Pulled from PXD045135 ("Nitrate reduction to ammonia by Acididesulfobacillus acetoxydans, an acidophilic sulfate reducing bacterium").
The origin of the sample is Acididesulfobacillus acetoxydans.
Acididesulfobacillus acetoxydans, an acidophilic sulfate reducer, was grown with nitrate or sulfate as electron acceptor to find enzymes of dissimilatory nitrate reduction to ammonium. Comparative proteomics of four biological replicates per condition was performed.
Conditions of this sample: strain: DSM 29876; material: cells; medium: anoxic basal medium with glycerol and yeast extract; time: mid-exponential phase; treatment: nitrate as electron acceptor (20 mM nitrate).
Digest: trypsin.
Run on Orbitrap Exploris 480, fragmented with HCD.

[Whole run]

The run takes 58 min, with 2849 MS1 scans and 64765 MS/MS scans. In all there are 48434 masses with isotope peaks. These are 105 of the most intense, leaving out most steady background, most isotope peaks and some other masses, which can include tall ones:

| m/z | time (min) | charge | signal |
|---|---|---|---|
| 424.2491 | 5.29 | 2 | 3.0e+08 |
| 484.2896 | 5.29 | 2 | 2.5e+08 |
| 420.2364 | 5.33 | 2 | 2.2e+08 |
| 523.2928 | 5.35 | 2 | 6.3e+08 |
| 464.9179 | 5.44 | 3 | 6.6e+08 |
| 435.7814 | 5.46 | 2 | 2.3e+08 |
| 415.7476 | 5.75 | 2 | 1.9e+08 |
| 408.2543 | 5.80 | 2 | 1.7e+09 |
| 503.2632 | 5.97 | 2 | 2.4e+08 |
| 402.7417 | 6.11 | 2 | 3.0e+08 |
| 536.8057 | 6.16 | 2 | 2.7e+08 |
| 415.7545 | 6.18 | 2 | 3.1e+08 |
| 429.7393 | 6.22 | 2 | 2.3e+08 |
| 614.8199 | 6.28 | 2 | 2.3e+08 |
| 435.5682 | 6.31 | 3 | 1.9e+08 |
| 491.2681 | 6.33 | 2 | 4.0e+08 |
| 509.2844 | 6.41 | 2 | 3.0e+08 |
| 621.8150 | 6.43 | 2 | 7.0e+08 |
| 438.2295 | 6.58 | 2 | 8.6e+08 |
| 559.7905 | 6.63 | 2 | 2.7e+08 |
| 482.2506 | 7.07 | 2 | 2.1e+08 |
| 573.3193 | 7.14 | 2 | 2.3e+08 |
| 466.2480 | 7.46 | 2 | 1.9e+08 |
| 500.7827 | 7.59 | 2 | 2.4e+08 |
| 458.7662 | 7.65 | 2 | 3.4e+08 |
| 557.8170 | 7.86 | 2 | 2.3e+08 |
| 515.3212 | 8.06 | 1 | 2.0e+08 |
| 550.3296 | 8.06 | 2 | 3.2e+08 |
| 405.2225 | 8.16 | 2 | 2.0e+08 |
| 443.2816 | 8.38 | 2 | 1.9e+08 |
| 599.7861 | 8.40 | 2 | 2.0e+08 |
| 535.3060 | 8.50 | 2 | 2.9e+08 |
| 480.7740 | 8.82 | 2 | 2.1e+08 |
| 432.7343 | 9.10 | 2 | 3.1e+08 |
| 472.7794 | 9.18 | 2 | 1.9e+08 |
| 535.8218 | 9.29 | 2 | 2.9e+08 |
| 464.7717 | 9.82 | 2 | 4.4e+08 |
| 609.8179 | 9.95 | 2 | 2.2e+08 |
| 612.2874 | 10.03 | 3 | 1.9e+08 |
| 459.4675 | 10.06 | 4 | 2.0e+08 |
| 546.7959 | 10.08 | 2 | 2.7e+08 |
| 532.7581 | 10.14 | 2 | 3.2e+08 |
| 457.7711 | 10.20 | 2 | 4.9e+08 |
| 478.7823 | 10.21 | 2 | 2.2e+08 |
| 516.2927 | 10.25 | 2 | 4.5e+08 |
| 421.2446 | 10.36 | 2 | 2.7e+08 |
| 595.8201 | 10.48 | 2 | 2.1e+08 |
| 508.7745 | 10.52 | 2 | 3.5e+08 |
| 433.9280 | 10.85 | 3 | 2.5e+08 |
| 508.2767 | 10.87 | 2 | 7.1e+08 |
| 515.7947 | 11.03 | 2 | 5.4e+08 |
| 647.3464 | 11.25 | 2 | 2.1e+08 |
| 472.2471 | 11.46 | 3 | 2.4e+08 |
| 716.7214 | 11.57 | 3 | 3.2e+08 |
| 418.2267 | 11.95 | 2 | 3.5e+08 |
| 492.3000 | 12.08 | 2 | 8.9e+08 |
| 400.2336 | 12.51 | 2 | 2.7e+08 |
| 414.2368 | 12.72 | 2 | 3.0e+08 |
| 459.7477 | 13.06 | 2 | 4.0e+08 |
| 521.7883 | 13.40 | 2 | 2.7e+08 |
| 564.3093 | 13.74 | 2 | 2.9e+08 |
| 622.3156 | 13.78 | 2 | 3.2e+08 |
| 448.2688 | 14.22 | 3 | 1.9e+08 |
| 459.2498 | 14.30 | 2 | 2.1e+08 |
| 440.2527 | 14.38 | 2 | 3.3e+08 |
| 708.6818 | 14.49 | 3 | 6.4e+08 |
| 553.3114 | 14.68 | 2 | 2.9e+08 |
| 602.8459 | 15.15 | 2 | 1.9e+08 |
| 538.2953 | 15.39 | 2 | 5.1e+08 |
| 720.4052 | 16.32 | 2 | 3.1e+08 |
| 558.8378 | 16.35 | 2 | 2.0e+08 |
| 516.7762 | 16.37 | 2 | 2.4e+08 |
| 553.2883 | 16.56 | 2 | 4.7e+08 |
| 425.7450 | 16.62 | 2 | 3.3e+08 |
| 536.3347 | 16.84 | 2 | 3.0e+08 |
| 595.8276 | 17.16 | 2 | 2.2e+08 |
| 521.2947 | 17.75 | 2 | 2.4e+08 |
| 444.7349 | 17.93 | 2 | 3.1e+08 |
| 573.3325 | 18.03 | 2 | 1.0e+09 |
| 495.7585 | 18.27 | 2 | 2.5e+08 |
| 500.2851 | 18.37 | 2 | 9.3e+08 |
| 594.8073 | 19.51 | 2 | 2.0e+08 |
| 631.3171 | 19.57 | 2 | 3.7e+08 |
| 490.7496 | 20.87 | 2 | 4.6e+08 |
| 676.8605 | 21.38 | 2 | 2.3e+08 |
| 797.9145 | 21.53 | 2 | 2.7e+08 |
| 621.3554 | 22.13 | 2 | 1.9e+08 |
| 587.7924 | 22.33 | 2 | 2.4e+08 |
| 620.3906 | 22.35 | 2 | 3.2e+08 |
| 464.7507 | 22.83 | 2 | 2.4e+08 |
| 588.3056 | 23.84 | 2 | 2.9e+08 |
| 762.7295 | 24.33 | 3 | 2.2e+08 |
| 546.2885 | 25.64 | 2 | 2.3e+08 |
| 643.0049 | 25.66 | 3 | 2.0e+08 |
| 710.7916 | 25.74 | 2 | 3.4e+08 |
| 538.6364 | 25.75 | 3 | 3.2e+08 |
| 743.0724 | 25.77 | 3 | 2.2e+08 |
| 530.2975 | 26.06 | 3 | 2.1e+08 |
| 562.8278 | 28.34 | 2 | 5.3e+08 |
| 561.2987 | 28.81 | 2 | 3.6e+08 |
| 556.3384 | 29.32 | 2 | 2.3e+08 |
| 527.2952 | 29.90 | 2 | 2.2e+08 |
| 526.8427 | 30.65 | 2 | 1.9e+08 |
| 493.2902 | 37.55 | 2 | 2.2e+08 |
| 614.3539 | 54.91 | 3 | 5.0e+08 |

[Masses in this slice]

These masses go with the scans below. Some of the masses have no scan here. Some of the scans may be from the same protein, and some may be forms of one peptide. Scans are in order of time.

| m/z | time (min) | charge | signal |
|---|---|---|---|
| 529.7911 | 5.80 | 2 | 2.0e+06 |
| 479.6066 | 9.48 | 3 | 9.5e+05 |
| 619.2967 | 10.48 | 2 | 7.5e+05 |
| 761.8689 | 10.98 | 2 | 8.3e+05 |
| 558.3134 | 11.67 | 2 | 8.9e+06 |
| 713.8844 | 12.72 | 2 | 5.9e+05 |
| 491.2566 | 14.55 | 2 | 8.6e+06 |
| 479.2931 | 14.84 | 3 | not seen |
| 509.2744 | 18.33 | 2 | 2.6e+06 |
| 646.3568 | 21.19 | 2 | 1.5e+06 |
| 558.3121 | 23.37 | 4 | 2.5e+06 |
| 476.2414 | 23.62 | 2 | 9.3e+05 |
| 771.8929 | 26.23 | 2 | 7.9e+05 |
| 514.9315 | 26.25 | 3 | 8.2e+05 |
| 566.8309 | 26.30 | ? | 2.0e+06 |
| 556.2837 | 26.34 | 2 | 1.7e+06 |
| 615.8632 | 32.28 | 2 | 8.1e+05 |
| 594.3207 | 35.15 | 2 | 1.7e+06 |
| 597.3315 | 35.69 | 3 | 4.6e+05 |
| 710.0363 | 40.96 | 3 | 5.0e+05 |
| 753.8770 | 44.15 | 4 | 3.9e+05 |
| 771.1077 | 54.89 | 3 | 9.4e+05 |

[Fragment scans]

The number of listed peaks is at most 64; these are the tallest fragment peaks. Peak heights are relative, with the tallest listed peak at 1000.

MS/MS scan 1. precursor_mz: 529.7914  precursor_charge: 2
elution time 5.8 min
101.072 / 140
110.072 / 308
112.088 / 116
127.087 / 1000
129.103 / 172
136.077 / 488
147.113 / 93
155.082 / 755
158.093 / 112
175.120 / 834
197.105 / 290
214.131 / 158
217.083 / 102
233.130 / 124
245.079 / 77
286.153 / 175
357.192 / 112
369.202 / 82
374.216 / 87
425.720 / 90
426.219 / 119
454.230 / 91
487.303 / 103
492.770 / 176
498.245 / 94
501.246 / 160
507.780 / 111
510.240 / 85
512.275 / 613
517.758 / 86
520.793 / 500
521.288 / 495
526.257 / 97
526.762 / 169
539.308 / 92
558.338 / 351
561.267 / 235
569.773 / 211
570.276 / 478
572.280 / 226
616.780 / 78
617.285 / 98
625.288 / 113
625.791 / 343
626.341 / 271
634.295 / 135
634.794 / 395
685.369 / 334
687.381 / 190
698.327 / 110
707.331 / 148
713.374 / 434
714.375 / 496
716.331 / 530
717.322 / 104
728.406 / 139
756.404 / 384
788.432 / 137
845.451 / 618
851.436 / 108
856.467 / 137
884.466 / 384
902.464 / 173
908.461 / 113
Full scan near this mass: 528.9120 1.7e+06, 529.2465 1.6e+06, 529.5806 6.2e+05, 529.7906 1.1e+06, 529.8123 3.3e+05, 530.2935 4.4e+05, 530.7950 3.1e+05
Ranking:
* GRGTEALAQR (confidence 99%)
Marked peaks: y(1) = 175.120, y(3) = 374.216, y(4) = 487.303, y(5) = 558.338, y(6) = 687.381, y(7) = 788.432, y(8) = 845.451, b(2) = 214.131, b(5) = 501.246, b(6) = 572.280, b(7) = 685.369, b(8) = 756.404, b(9) = 884.466, y(1)-NH3 = 158.093, y(2)-NH3 = 286.153, y(3)-NH3 = 357.192, y(9)-NH3^2+ = 492.770, b(2)-NH3 = 197.105, a(8) = 728.406, a(9) = 856.467, imm. Q = 101.072, imm. R-NH3 = 112.088
Apparently also in the isolation window: GPYESGSGHSSGLGHR (3+, m/z 528.91): b(2) = 155.082, y(3) = 369.202, y(5) = 539.308, y(6) = 626.341, y(7) = 713.374

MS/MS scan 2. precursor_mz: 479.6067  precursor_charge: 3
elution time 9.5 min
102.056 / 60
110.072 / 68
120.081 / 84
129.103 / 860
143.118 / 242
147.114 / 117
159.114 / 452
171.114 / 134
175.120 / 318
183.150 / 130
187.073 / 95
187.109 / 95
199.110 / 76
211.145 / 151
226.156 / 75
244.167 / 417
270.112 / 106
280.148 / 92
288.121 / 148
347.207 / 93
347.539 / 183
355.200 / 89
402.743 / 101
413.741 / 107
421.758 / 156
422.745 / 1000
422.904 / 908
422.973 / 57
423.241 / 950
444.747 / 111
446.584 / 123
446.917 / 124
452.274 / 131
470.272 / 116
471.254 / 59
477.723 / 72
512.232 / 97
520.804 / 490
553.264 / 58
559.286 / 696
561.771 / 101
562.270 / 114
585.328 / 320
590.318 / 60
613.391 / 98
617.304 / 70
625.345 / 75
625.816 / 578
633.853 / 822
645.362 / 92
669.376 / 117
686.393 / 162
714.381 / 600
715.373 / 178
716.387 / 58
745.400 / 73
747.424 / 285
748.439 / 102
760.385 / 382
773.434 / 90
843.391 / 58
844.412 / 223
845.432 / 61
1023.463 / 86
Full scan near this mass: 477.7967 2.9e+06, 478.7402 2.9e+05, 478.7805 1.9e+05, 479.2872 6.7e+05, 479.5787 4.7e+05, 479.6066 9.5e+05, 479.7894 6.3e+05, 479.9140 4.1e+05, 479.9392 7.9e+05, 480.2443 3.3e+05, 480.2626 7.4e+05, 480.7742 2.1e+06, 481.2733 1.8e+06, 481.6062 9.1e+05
Ranking:
* VAPEHVSSSVLRR (confidence 99%)
Marked peaks: y(1) = 175.120, y(7)^2+ = 402.743, y(8)^2+ = 452.274, y(9)^2+ = 520.804, y(10)^2+ = 585.328, y(11)^2+ = 633.853, y(11)^3+ = 422.904, y(12)^2+ = 669.376, y(12)^3+ = 446.584, b(2) = 171.114, y(5)-NH3 = 613.391, y(11)-NH3^2+ = 625.345, a(2) = 143.118, imm. E = 102.056, imm. H = 110.072, y(11)^3+ isotope = 423.241, y(12)^3+ isotope = 446.917

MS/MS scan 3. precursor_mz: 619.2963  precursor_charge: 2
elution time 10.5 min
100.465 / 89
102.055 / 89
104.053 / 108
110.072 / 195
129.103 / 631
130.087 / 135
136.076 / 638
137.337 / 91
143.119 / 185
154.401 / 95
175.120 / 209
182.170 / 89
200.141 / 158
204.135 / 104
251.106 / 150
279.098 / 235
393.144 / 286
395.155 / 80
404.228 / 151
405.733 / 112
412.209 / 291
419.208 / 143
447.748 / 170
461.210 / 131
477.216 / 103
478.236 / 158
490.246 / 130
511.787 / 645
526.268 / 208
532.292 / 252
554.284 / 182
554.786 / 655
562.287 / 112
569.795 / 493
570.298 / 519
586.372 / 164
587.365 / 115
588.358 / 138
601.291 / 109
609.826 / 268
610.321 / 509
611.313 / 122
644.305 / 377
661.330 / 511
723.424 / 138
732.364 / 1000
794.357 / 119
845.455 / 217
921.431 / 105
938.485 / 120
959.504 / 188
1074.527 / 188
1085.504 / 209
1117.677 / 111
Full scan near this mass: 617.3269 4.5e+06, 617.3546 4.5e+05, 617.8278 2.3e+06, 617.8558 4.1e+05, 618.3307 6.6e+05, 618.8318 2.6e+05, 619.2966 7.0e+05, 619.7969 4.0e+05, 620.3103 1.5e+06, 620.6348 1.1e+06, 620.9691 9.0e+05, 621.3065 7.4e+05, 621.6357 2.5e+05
Ranking:
* YDNLAEQTQR (confidence 99%)
Marked peaks: y(1) = 175.120, y(3) = 404.228, y(4) = 532.292, y(5) = 661.330, y(6) = 732.364, y(7) = 845.455, y(8) = 959.504, y(9) = 1074.527, b(2) = 279.098, b(3) = 393.144, y(5)-NH3 = 644.305, a(2) = 251.106, imm. E = 102.055, imm. Y = 136.076

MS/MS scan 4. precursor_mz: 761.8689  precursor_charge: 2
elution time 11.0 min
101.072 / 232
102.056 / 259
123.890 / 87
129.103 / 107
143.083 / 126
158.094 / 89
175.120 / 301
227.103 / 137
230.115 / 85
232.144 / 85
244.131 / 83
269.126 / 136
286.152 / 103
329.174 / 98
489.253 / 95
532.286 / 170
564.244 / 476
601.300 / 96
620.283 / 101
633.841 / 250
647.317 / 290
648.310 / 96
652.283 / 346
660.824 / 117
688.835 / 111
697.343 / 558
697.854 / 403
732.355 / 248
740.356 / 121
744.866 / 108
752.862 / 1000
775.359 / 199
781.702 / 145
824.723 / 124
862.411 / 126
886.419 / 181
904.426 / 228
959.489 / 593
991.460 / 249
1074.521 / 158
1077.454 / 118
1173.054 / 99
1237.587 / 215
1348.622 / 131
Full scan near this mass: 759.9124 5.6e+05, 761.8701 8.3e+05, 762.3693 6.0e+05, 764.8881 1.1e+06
Relative to scan 3, the neutral mass is about 285.15 Da heavier. Shared peaks include scan 3's y(1), y(4), y(8) and y(9). Shifted by that mass: that scan's b(2) to 564.244 (b(4) here).
Ranking:
* ERYDNLAEQTQR (confidence 99%)
Marked peaks: y(1) = 175.120, y(4) = 532.286, y(8) = 959.489, y(9) = 1074.521, y(10) = 1237.587, y(11)^2+ = 697.343, b(2) = 286.152, b(4) = 564.244, b(7) = 862.411, b(8) = 991.460, b(11) = 1348.622, y(1)-NH3 = 158.094, y(11)-NH3^2+ = 688.835, b(2)-NH3 = 269.126, a(1) = 102.056, precursor-H2O^2+ = 752.862, int QT = 230.115, imm. Q = 101.072

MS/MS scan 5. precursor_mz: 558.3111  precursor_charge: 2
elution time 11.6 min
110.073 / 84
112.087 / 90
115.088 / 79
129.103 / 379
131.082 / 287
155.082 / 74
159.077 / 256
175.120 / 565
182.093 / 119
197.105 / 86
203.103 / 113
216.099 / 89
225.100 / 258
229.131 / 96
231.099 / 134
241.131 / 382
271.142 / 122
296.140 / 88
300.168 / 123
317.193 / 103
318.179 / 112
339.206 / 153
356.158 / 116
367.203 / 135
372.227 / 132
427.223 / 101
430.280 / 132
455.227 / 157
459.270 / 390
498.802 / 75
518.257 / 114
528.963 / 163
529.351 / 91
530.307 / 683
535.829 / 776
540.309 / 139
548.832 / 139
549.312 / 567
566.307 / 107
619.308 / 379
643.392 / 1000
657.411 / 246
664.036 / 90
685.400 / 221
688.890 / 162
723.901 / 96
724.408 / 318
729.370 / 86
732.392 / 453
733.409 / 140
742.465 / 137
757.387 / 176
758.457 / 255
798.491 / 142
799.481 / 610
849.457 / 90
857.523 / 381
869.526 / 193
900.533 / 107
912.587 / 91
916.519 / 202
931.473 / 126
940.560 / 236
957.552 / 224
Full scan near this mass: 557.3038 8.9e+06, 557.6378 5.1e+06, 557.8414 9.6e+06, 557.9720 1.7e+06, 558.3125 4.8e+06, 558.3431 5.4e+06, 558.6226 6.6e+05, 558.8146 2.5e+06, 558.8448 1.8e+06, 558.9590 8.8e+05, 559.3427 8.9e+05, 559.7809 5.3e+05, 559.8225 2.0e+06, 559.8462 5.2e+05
Ranking:
* QAAILTAEGNK (confidence 99%)
Marked peaks: y(3) = 318.179, y(5) = 518.257, y(6) = 619.308, y(7) = 732.392, y(9) = 916.519, b(3) = 271.142, y(1)-H2O = 129.103, y(3)-H2O = 300.168, b(2)-H2O = 182.093, b(4)-NH3 = 367.203

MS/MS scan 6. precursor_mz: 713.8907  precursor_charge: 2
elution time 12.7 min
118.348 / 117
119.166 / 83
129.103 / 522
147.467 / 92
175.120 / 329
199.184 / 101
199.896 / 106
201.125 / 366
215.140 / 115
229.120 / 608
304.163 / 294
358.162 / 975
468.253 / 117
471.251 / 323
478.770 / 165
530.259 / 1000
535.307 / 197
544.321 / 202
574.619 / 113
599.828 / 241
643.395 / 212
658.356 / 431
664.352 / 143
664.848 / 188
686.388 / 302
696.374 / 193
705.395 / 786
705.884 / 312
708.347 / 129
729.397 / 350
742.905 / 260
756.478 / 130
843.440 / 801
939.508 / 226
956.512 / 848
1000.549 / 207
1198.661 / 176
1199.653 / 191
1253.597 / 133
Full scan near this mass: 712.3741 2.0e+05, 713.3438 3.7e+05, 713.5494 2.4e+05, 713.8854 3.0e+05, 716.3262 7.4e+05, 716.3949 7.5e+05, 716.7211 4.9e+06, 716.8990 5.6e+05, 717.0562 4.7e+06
Ranking:
* VEEILNAKPEER (confidence 90%)
Marked peaks: y(1) = 175.120, y(2) = 304.163, y(4) = 530.259, y(5) = 658.356, y(6) = 729.397, y(7) = 843.440, y(8) = 956.512, y(8)^2+ = 478.770, y(9)^2+ = 535.307, y(10) = 1198.661, y(10)^2+ = 599.828, y(11)^2+ = 664.352, b(2) = 229.120, b(3) = 358.162, b(4) = 471.251, y(8)-NH3 = 939.508, a(2) = 201.125, y(11)^2+ isotope = 664.848

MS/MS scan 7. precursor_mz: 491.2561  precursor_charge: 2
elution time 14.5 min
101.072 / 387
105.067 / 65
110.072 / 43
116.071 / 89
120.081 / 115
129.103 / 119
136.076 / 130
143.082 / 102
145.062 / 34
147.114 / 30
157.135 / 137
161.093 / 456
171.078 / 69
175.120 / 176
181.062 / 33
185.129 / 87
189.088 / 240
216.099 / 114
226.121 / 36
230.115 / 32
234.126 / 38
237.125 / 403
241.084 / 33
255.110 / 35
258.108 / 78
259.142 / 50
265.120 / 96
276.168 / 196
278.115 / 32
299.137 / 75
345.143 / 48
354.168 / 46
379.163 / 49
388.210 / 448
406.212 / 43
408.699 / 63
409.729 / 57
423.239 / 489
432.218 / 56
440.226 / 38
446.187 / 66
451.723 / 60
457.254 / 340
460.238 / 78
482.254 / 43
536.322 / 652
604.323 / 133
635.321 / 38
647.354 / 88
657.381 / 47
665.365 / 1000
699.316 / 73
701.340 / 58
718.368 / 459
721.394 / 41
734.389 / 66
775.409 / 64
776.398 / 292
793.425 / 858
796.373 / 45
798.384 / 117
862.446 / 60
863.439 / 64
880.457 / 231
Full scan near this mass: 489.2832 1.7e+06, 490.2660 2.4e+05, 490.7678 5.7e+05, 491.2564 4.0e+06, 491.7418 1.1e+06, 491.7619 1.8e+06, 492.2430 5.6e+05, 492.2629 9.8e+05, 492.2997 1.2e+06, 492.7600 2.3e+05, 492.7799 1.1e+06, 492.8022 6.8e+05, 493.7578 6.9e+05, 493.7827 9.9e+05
Ranking:
* TSQELFTR (confidence 99%)
Marked peaks: y(1) = 175.120, y(2) = 276.168, y(3) = 423.239, y(4) = 536.322, y(5) = 665.365, y(6) = 793.425, y(7) = 880.457, b(2) = 189.088, b(4) = 446.187, y(2)-NH3 = 259.142, y(3)-NH3 = 406.212, y(5)-H2O = 647.354, y(6)-H2O = 775.409, y(6)-NH3 = 776.398, y(6)-H2O^2+ = 388.210, y(7)-H2O = 862.446, y(7)-NH3^2+ = 432.218, b(2)-H2O = 171.078, b(3)-H2O = 299.137, a(2) = 161.093, precursor-H2O^2+ = 482.254, int SQ = 216.099, int QE-CO = 230.115, int QE = 258.108, int SQE = 345.143, imm. Q = 101.072, imm. F = 120.081
Apparently also in the isolation window: TYNFPQGR (2+, m/z 491.74): b(2) = 265.120, b(3) = 379.163, y(4) = 457.254, y(5) = 604.323, y(6) = 718.368

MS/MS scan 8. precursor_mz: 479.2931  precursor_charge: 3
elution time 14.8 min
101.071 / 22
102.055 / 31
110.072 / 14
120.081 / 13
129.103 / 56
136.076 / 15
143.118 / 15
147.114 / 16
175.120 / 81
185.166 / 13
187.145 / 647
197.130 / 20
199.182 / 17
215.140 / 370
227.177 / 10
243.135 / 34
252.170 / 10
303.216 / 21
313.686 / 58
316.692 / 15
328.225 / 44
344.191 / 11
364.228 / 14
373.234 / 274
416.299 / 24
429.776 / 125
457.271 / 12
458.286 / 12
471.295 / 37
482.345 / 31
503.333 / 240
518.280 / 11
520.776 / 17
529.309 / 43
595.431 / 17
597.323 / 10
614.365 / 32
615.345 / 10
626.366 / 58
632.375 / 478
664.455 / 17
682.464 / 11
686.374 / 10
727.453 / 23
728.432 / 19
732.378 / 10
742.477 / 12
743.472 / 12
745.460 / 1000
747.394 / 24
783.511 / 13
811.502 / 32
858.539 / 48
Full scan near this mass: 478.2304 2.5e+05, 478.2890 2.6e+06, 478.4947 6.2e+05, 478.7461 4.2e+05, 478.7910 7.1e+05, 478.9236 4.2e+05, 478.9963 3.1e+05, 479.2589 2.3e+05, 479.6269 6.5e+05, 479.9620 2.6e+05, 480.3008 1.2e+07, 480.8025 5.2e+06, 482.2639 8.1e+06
Ranking: unassigned

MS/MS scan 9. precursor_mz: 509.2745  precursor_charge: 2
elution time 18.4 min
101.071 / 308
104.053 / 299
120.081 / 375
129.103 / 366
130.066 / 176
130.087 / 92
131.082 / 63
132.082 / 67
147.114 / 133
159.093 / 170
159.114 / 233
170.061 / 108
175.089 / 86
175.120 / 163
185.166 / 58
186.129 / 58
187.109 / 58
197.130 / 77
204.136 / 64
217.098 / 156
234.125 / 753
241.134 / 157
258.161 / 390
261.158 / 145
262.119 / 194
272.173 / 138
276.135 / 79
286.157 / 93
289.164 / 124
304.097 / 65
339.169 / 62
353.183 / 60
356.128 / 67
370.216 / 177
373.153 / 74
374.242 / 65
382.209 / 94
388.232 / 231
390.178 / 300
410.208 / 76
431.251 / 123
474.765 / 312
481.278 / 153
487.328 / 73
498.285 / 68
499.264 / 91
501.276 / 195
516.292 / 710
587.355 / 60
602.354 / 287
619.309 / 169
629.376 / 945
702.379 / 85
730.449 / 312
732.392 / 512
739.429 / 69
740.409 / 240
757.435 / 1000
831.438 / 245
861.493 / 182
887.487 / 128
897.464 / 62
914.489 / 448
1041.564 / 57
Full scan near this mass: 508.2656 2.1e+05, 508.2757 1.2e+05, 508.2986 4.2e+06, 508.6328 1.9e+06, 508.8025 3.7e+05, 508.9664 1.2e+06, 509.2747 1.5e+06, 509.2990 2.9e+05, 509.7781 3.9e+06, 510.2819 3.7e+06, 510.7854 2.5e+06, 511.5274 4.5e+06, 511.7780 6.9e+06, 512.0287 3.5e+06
Ranking:
* WVLGEQSAK (confidence 60%)
Marked peaks: y(1) = 147.114, y(6) = 619.309, y(7) = 732.392, b(2) = 286.157, y(1)-H2O = 129.103, y(1)-NH3 = 130.087, a(2) = 258.161, imm. Q = 101.071, imm. W = 159.093
Apparently also in the isolation window: NFQIQVNR (2+, m/z 509.78): y(1) = 175.120, b(2) = 262.119, y(2) = 289.164, y(3) = 388.232, b(3) = 390.178, y(4) = 516.292, y(5) = 629.376, y(6) = 757.435

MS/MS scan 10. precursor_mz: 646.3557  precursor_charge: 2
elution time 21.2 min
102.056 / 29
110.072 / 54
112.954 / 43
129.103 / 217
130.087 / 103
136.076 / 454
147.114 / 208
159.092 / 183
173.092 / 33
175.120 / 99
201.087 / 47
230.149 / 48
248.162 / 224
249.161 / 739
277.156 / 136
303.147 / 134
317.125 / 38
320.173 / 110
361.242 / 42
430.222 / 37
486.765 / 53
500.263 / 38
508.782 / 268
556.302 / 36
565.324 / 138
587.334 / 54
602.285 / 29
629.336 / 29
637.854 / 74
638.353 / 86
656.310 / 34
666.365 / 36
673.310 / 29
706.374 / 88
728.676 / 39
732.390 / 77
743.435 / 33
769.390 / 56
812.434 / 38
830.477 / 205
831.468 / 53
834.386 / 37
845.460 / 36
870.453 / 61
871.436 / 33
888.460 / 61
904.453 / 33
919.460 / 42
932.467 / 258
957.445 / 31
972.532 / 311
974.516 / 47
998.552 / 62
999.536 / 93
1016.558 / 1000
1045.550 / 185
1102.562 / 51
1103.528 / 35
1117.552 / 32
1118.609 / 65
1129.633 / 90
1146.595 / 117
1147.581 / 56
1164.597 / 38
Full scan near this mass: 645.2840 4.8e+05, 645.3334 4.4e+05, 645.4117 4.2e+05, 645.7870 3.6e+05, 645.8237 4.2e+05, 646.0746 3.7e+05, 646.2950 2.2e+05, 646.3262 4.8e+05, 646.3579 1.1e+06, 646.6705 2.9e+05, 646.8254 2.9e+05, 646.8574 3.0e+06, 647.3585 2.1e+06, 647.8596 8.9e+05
Ranking:
* YRPAMTNLLGR (confidence 90%)
Marked peaks: y(1) = 175.120, y(9) = 972.532, y(9)^2+ = 486.765, b(2) = 320.173, b(7) = 834.386, y(10)-NH3^2+ = 556.302, b(2)-NH3 = 303.147, b(5)-NH3 = 602.285, imm. Y = 136.076

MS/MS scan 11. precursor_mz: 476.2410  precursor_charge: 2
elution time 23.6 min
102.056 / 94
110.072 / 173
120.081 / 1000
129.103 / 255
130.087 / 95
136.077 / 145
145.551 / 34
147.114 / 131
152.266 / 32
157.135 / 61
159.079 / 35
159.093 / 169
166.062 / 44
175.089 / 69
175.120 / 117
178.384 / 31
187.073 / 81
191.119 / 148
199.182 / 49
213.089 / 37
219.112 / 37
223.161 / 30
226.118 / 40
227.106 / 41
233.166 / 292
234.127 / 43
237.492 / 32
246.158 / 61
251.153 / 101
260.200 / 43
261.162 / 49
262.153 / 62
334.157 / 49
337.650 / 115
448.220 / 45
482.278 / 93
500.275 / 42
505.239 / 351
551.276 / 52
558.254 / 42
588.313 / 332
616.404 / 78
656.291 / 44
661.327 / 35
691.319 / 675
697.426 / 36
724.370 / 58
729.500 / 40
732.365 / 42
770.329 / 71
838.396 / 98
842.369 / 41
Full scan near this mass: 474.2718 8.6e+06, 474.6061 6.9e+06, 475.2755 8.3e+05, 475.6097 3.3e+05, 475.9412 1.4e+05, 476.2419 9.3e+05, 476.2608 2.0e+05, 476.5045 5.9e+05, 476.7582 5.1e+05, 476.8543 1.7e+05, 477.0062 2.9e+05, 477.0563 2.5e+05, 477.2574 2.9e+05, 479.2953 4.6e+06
Ranking:
* LFWGGESR (confidence 99%)
Marked peaks: y(1) = 175.120, y(2) = 262.153, y(4) = 448.220, y(5) = 505.239, y(6) = 691.319, y(7) = 838.396, b(2) = 261.162, y(6)-NH3^2+ = 337.650, a(2) = 233.166, int GE-CO = 159.079, int GE = 187.073, int FW = 334.157, imm. E = 102.056, imm. F = 120.081, imm. W = 159.093

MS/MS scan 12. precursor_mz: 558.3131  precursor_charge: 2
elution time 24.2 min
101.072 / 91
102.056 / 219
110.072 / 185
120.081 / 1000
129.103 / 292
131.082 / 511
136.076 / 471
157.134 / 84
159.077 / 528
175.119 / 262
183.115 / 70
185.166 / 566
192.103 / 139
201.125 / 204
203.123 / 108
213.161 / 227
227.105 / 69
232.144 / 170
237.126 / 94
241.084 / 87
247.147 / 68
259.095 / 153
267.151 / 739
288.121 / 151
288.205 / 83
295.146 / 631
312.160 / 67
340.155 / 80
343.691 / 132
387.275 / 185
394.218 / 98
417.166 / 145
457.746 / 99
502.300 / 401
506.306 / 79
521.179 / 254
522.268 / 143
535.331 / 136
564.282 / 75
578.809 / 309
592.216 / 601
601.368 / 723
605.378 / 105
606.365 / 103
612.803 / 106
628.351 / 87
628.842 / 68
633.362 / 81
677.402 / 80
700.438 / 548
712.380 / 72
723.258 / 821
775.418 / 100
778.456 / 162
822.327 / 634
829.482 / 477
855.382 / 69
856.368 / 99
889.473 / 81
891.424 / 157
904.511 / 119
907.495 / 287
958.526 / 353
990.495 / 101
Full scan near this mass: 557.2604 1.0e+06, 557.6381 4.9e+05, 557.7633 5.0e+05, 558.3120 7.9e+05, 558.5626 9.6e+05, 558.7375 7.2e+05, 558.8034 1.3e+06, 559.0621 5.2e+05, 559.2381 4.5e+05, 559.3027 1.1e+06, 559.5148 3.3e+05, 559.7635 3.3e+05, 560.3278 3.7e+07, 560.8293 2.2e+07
Ranking:
* SAERALAELR (confidence 55%)
Marked peaks: y(1) = 175.119, y(2) = 288.205, y(5) = 601.368, b(2) = 159.077, b(3) = 288.121, b(6) = 628.351, a(2) = 131.082, imm. E = 102.056
Apparently also in the isolation window: SAEEVVDVLR (2+, m/z 558.80): y(3) = 387.275, b(4) = 417.166, y(4) = 502.300, y(6) = 700.438, y(7) = 829.482, y(8) = 958.526

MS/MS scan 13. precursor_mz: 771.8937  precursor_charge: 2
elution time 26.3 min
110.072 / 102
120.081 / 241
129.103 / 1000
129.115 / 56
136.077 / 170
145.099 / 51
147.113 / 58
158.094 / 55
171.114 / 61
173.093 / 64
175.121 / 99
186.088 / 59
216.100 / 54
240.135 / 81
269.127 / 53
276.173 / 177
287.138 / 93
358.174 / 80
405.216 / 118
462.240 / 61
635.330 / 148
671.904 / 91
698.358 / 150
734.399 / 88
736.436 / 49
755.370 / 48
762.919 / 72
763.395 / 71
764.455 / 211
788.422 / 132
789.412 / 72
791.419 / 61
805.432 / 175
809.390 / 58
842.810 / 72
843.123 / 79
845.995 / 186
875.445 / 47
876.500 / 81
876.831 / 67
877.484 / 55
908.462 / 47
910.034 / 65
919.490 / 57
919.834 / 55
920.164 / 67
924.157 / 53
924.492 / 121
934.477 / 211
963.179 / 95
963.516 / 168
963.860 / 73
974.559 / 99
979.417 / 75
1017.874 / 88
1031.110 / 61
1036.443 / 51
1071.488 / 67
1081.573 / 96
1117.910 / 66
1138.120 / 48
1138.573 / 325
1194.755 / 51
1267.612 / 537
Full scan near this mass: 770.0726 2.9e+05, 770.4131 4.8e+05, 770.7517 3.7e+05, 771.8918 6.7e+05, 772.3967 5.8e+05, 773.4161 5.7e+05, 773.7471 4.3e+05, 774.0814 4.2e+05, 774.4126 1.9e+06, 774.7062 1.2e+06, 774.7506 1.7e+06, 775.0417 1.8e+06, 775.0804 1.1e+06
Ranking:
* FKEGFEAVNAAFGR (confidence 99%)
Marked peaks: y(1) = 175.121, y(6) = 635.330, y(7) = 734.399, y(8) = 805.432, y(9) = 934.477, y(11) = 1138.573, y(12) = 1267.612, y(13)^2+ = 698.358, b(2) = 276.173, b(3) = 405.216, b(4) = 462.240, b(7) = 809.390, b(8) = 908.462, y(1)-NH3 = 158.094, y(8)-NH3 = 788.422, imm. F = 120.081, imm. R = 129.115

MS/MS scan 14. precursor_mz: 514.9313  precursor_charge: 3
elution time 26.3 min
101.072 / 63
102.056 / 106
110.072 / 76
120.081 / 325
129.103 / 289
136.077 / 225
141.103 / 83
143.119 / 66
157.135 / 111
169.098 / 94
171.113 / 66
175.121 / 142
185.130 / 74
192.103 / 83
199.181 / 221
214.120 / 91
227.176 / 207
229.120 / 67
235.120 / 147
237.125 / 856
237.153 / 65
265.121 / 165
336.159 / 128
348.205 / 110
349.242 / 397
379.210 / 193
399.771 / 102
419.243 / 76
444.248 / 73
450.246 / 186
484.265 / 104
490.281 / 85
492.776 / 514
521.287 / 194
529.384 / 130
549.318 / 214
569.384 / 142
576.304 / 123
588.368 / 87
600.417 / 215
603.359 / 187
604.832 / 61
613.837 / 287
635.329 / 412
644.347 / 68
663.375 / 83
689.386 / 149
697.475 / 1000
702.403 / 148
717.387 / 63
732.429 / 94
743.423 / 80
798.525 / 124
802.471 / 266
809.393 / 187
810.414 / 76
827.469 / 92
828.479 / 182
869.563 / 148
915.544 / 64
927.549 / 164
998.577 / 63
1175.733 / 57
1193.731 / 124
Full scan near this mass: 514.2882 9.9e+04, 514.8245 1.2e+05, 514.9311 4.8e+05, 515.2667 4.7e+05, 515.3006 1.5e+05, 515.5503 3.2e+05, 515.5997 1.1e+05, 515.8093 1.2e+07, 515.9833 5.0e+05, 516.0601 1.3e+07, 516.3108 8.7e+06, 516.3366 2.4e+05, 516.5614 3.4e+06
The same neutral mass as scan 13, in a different charge state and at about the same time. Recurring here: that scan's b(7), y(1) and y(6).
Ranking:
* FKEGFEAVNAAFGR (confidence 90%)
Marked peaks: y(1) = 175.121, y(3) = 379.210, y(4) = 450.246, y(5) = 521.287, y(6) = 635.329, b(7) = 809.393, imm. E = 102.056, imm. F = 120.081
Apparently also in the isolation window: TYAIAPHIPAGVATPAILRK (4+, m/z 515.81): b(2) = 265.121, b(3) = 336.159, y(4) = 529.384, y(6) = 697.475, y(7) = 798.525, y(8) = 869.563

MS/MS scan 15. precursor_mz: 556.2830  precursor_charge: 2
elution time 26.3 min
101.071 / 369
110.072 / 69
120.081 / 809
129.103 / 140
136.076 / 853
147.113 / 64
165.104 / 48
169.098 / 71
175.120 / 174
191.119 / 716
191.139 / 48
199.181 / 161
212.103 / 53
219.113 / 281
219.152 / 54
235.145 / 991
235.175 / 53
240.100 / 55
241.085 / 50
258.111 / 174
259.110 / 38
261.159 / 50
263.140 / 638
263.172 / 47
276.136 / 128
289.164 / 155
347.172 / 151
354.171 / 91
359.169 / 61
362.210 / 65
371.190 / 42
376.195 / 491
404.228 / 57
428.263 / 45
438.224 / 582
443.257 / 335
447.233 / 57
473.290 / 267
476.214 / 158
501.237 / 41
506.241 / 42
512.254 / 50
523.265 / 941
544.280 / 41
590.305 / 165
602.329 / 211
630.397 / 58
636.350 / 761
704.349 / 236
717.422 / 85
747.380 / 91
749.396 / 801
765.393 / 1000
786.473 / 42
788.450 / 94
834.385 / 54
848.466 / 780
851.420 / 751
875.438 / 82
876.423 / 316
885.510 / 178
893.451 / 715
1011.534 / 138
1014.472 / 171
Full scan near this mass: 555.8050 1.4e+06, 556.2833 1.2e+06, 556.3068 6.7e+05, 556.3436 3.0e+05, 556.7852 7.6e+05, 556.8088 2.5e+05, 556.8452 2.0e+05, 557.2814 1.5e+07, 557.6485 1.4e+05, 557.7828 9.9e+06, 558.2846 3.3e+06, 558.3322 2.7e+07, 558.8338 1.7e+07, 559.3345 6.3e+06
Ranking:
* AFQELFSGGR (confidence 99%)
Marked peaks: y(1) = 175.120, y(3) = 289.164, y(4) = 376.195, y(5) = 523.265, y(6) = 636.350, y(7) = 765.393, y(8) = 893.451, y(8)^2+ = 447.233, b(2) = 219.113, b(3) = 347.172, b(4) = 476.214, y(4)-NH3 = 359.169, y(5)-NH3 = 506.241, y(7)-H2O = 747.380, y(8)-H2O = 875.438, y(8)-NH3 = 876.423, y(8)-H2O^2+ = 438.224, y(9)-NH3^2+ = 512.254, a(2) = 191.119, int QE-H2O = 240.100, int QE = 258.111, int LF = 261.159, int FQ = 276.136, imm. Q = 101.071, imm. F = 120.081
Apparently also in the isolation window: VYVFEGLQR (2+, m/z 555.80): b(2) = 263.140, b(3) = 362.210, y(5) = 602.329, y(6) = 749.396, y(7) = 848.466, y(8) = 1011.534

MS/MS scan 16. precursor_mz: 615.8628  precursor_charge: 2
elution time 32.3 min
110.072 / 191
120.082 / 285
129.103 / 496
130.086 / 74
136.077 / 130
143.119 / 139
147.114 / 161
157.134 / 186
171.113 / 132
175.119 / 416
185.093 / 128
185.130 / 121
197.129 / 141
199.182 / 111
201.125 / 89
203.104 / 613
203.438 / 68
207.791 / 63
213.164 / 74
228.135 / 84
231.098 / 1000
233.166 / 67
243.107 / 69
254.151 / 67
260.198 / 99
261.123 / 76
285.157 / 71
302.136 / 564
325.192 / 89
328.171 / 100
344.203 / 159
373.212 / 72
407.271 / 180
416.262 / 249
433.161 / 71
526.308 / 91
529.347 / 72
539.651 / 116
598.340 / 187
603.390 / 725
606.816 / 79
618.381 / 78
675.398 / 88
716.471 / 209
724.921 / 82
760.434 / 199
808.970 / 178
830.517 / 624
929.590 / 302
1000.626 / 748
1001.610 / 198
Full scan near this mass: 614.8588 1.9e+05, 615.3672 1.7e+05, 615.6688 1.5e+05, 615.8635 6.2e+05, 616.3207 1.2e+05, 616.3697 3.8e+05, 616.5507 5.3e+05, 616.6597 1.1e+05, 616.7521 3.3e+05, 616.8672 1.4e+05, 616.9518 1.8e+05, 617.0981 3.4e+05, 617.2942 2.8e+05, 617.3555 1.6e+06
Ranking:
* TEAVNLPVFLK (confidence 99%)
Marked peaks: y(1) = 147.114, y(2) = 260.198, y(3) = 407.271, y(5) = 603.390, y(6) = 716.471, y(7) = 830.517, y(8) = 929.590, y(9) = 1000.626, b(2) = 231.098, b(3) = 302.136, y(1)-H2O = 129.103, y(1)-NH3 = 130.086, a(2) = 203.104, int AV-CO = 143.119, int AV = 171.113, int PV = 197.129, int NL = 228.135, int AVN = 285.157, imm. F = 120.082

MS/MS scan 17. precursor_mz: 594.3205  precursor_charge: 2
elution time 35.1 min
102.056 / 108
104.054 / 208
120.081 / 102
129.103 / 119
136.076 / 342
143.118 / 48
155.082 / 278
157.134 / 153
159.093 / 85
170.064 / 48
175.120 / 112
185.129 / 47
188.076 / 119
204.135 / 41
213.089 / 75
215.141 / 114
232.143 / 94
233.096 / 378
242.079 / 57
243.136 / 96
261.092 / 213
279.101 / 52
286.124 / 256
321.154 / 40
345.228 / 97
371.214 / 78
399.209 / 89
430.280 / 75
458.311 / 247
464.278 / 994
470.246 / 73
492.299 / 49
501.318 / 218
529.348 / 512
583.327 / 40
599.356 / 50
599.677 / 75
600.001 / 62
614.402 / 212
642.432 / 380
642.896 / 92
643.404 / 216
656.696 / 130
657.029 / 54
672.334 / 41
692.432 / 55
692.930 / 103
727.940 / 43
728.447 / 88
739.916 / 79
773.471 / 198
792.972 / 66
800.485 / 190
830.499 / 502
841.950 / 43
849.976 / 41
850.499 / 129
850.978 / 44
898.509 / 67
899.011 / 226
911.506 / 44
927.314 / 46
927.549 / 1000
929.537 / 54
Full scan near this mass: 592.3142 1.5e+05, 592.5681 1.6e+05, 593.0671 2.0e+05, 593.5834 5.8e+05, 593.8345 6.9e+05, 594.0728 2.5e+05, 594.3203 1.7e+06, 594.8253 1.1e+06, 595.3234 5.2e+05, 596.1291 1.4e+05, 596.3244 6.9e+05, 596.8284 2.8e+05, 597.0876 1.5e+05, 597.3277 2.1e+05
Ranking:
* MEPGMLALLGR (confidence 99%)
Marked peaks: y(1) = 175.120, y(2) = 232.143, y(3) = 345.228, y(4) = 458.311, y(5) = 529.348, y(6) = 642.432, y(7) = 773.471, y(8) = 830.499, y(9) = 927.549, y(9)^2+ = 464.278, b(2) = 261.092, a(2) = 233.096, int PG = 155.082, int LA-CO = 157.134, int LA = 185.129, int PGM = 286.124, int PGML = 399.209, int PGMLA = 470.246, int PGMLAL = 583.327, imm. E = 102.056, imm. M = 104.054
Apparently also in the isolation window: DGSEWLAAALR (2+, m/z 594.81): y(4) = 430.280, y(5) = 501.318, y(6) = 614.402, y(7) = 800.485

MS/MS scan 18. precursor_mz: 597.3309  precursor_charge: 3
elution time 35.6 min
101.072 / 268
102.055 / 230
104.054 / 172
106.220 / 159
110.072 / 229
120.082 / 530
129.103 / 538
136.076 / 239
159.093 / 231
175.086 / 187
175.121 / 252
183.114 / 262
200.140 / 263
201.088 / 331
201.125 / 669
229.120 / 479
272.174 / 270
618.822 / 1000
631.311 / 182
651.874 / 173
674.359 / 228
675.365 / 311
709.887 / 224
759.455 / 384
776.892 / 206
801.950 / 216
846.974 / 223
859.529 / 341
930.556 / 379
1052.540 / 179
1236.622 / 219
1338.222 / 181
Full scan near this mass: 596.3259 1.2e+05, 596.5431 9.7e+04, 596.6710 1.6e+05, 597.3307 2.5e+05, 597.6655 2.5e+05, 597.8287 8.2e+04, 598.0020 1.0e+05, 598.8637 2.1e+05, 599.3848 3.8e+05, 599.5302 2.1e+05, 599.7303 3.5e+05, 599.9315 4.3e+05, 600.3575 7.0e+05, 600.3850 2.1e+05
Ranking:
* DLLVLPSFEDISASKR (confidence 90%)
Marked peaks: y(1) = 175.121, y(9) = 1052.540, y(11) = 1236.622, y(11)^2+ = 618.822, y(12)^2+ = 675.365, b(2) = 229.120, a(2) = 201.125, imm. E = 102.055, imm. F = 120.082

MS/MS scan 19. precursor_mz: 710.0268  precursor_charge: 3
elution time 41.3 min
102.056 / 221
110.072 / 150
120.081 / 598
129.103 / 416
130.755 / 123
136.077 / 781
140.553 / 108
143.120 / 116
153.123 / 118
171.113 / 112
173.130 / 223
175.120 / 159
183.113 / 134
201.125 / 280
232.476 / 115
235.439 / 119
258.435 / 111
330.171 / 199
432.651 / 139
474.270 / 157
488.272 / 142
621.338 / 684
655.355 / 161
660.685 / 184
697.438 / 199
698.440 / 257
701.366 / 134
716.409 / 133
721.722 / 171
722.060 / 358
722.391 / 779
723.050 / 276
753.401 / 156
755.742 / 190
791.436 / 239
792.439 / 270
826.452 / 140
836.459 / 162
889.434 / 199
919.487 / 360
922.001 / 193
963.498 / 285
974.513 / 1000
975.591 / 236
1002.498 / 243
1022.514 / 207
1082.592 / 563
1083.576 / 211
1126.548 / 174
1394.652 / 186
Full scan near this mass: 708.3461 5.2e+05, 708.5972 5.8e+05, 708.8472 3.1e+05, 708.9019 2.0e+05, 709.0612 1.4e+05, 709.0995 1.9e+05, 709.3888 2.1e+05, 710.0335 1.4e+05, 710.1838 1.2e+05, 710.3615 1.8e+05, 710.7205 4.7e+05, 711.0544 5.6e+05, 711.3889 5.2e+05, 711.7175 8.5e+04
Ranking:
* VSVFDHGFLYGDGIFEGIR (confidence 90%)
Marked peaks: y(1) = 175.120, y(4) = 474.270, y(5) = 621.338, y(7) = 791.436, y(9) = 963.498, y(10) = 1126.548, b(8) = 889.434, b(9) = 1002.498, b(13) = 1394.652, y(6)-H2O = 716.409, a(9) = 974.513, imm. E = 102.056, imm. H = 110.072, imm. F = 120.081, imm. Y = 136.077

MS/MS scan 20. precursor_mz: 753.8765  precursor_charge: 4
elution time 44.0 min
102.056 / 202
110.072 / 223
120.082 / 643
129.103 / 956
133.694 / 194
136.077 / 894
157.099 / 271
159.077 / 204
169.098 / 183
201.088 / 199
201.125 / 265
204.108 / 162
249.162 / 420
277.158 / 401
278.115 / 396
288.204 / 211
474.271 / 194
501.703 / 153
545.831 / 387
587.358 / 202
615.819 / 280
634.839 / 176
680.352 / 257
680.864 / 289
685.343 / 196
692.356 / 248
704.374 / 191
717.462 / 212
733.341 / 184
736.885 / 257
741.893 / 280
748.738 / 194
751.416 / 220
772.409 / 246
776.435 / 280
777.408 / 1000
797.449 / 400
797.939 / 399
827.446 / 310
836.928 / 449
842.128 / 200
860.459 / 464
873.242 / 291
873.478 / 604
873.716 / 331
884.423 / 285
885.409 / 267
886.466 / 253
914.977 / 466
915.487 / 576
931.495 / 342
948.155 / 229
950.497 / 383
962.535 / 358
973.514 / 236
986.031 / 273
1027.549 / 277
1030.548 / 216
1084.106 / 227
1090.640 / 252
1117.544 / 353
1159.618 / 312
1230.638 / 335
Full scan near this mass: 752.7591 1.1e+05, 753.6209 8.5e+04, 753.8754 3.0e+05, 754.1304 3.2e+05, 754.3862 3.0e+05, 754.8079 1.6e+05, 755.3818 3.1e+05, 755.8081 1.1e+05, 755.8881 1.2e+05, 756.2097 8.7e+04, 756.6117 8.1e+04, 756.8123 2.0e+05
Ranking:
* SAPGVEATEAEAAGVEALEAEVAGVESAGGKR (confidence 90%)
Marked peaks: y(7) = 704.374, y(9) = 860.459, y(10) = 931.495, y(11) = 1030.548, y(12) = 1159.618, y(13) = 1230.638, y(13)^2+ = 615.819, y(14)^2+ = 680.352, y(15)^2+ = 736.885, y(16)^2+ = 772.409, y(17)^2+ = 836.928, y(18)^2+ = 886.466, y(19)^2+ = 914.977, y(20)^2+ = 950.497, b(2) = 159.077, imm. E = 102.056, y(19)^2+ isotope = 915.487

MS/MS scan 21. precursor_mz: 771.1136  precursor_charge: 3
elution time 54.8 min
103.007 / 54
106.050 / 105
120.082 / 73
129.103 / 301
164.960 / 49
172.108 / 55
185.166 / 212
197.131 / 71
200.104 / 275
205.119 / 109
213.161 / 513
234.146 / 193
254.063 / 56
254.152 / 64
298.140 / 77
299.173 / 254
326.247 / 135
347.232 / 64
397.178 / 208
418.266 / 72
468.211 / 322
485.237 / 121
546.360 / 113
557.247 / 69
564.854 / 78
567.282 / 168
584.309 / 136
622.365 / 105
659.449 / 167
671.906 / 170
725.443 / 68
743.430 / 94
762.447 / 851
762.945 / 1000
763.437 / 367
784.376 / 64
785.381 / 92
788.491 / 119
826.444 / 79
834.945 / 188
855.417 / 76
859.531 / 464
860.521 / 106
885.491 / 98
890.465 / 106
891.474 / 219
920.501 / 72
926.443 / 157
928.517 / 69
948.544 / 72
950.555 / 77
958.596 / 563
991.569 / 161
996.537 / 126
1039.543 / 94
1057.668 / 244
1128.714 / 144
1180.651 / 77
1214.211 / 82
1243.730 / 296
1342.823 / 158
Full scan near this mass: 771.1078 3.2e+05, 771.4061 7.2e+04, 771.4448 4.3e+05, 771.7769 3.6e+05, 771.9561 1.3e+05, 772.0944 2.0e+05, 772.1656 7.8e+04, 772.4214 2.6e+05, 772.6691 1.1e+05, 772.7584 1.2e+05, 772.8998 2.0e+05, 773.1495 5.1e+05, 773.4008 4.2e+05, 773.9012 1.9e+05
Ranking:
* VIIPAEMQNIAAISATLKEIVS (confidence 90%)
Marked peaks: y(1) = 106.050, y(2) = 205.119, y(8) = 860.521, b(2) = 213.161, b(3) = 326.247, b(9) = 996.537, b(11) = 1180.651, a(2) = 185.166

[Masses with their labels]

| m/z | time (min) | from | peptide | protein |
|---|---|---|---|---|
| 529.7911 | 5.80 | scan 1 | GRGTEALAQR | Dihydroorotate dehydrogenase, electron transfer subunit, iron-sulphur cluster binding domain protein (A0A8S0Y4B7) |
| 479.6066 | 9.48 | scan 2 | VAPEHVSSSVLRR | UPF0313 protein CPE1196 (A0A8S0WH78) |
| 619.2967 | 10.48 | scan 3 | YDNLAEQTQR | smc |
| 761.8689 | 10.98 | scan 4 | ERYDNLAEQTQR | smc |
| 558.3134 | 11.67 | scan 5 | QAAILTAEGNK | Protein QmcA (A0A8S0X3P3) |
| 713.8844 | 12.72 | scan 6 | VEEILNAKPEER | smc |
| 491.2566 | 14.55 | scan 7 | TSQELFTR | ilvE |
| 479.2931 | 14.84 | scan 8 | not assigned | - |
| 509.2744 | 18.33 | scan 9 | WVLGEQSAK (uncertain) | smc, if the peptide is right |
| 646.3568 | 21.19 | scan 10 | YRPAMTNLLGR | smc |
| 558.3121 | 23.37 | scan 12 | SAERALAELR (uncertain) | smc, if the peptide is right |
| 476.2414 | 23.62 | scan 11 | LFWGGESR | Dihydroorotate dehydrogenase, electron transfer subunit, iron-sulphur cluster binding domain protein (A0A8S0Y4B7) |
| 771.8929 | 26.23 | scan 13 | FKEGFEAVNAAFGR | smc |
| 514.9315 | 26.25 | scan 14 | FKEGFEAVNAAFGR | smc |
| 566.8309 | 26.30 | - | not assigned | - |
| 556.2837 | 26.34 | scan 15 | AFQELFSGGR | smc |
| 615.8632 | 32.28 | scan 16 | TEAVNLPVFLK | smc |
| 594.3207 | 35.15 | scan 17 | MEPGMLALLGR | Methyltransferase domain protein (A0A8S0WLH5) |
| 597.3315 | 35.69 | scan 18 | DLLVLPSFEDISASKR | UPF0313 protein CPE1196 (A0A8S0WH78) |
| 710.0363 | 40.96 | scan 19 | VSVFDHGFLYGDGIFEGIR | ilvE |
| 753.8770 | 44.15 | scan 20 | SAPGVEATEAEAAGVEALEAEVAGVESAGGKR | Dihydroorotate dehydrogenase, electron transfer subunit, iron-sulphur cluster binding domain protein (A0A8S0Y4B7) |
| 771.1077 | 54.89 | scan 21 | VIIPAEMQNIAAISATLKEIVS | Protein QmcA (A0A8S0X3P3) |

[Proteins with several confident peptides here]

- Scans 1, 11 and 20: 3 peptides of Dihydroorotate dehydrogenase, electron transfer subunit, iron-sulphur cluster binding domain protein (DEACI_0145, A0A8S0Y4B7). These scans cover residues 76-85, 137-144 and 216-247 of its 338 residues.
- Scans 2 and 18: 2 peptides of UPF0313 protein CPE1196 (DEACI_0377, A0A8S0WH78). These scans cover residues 240-255 and 475-487 of its 706 residues.
- Scans 3, 4, 6, 10, 13, 14, 15 and 16: 7 peptides of Chromosome partition protein Smc (smc, A0A8S0WHI2). These scans cover residues 2-12, 154-165, 317-328, 623-633 and 1042-1065 of its 1197 residues. Scans 9 and 12 may belong here too.
- Scans 5 and 21: 2 peptides of Protein QmcA (DEACI_0922, A0A8S0X3P3). These scans cover residues 196-206 and 276-297 of its 297 residues.
- Scans 7 and 19: 2 peptides of Branched-chain-amino-acid aminotransferase (ilvE, A0A8S0WG78). These scans cover residues 19-37 and 227-234 of its 292 residues.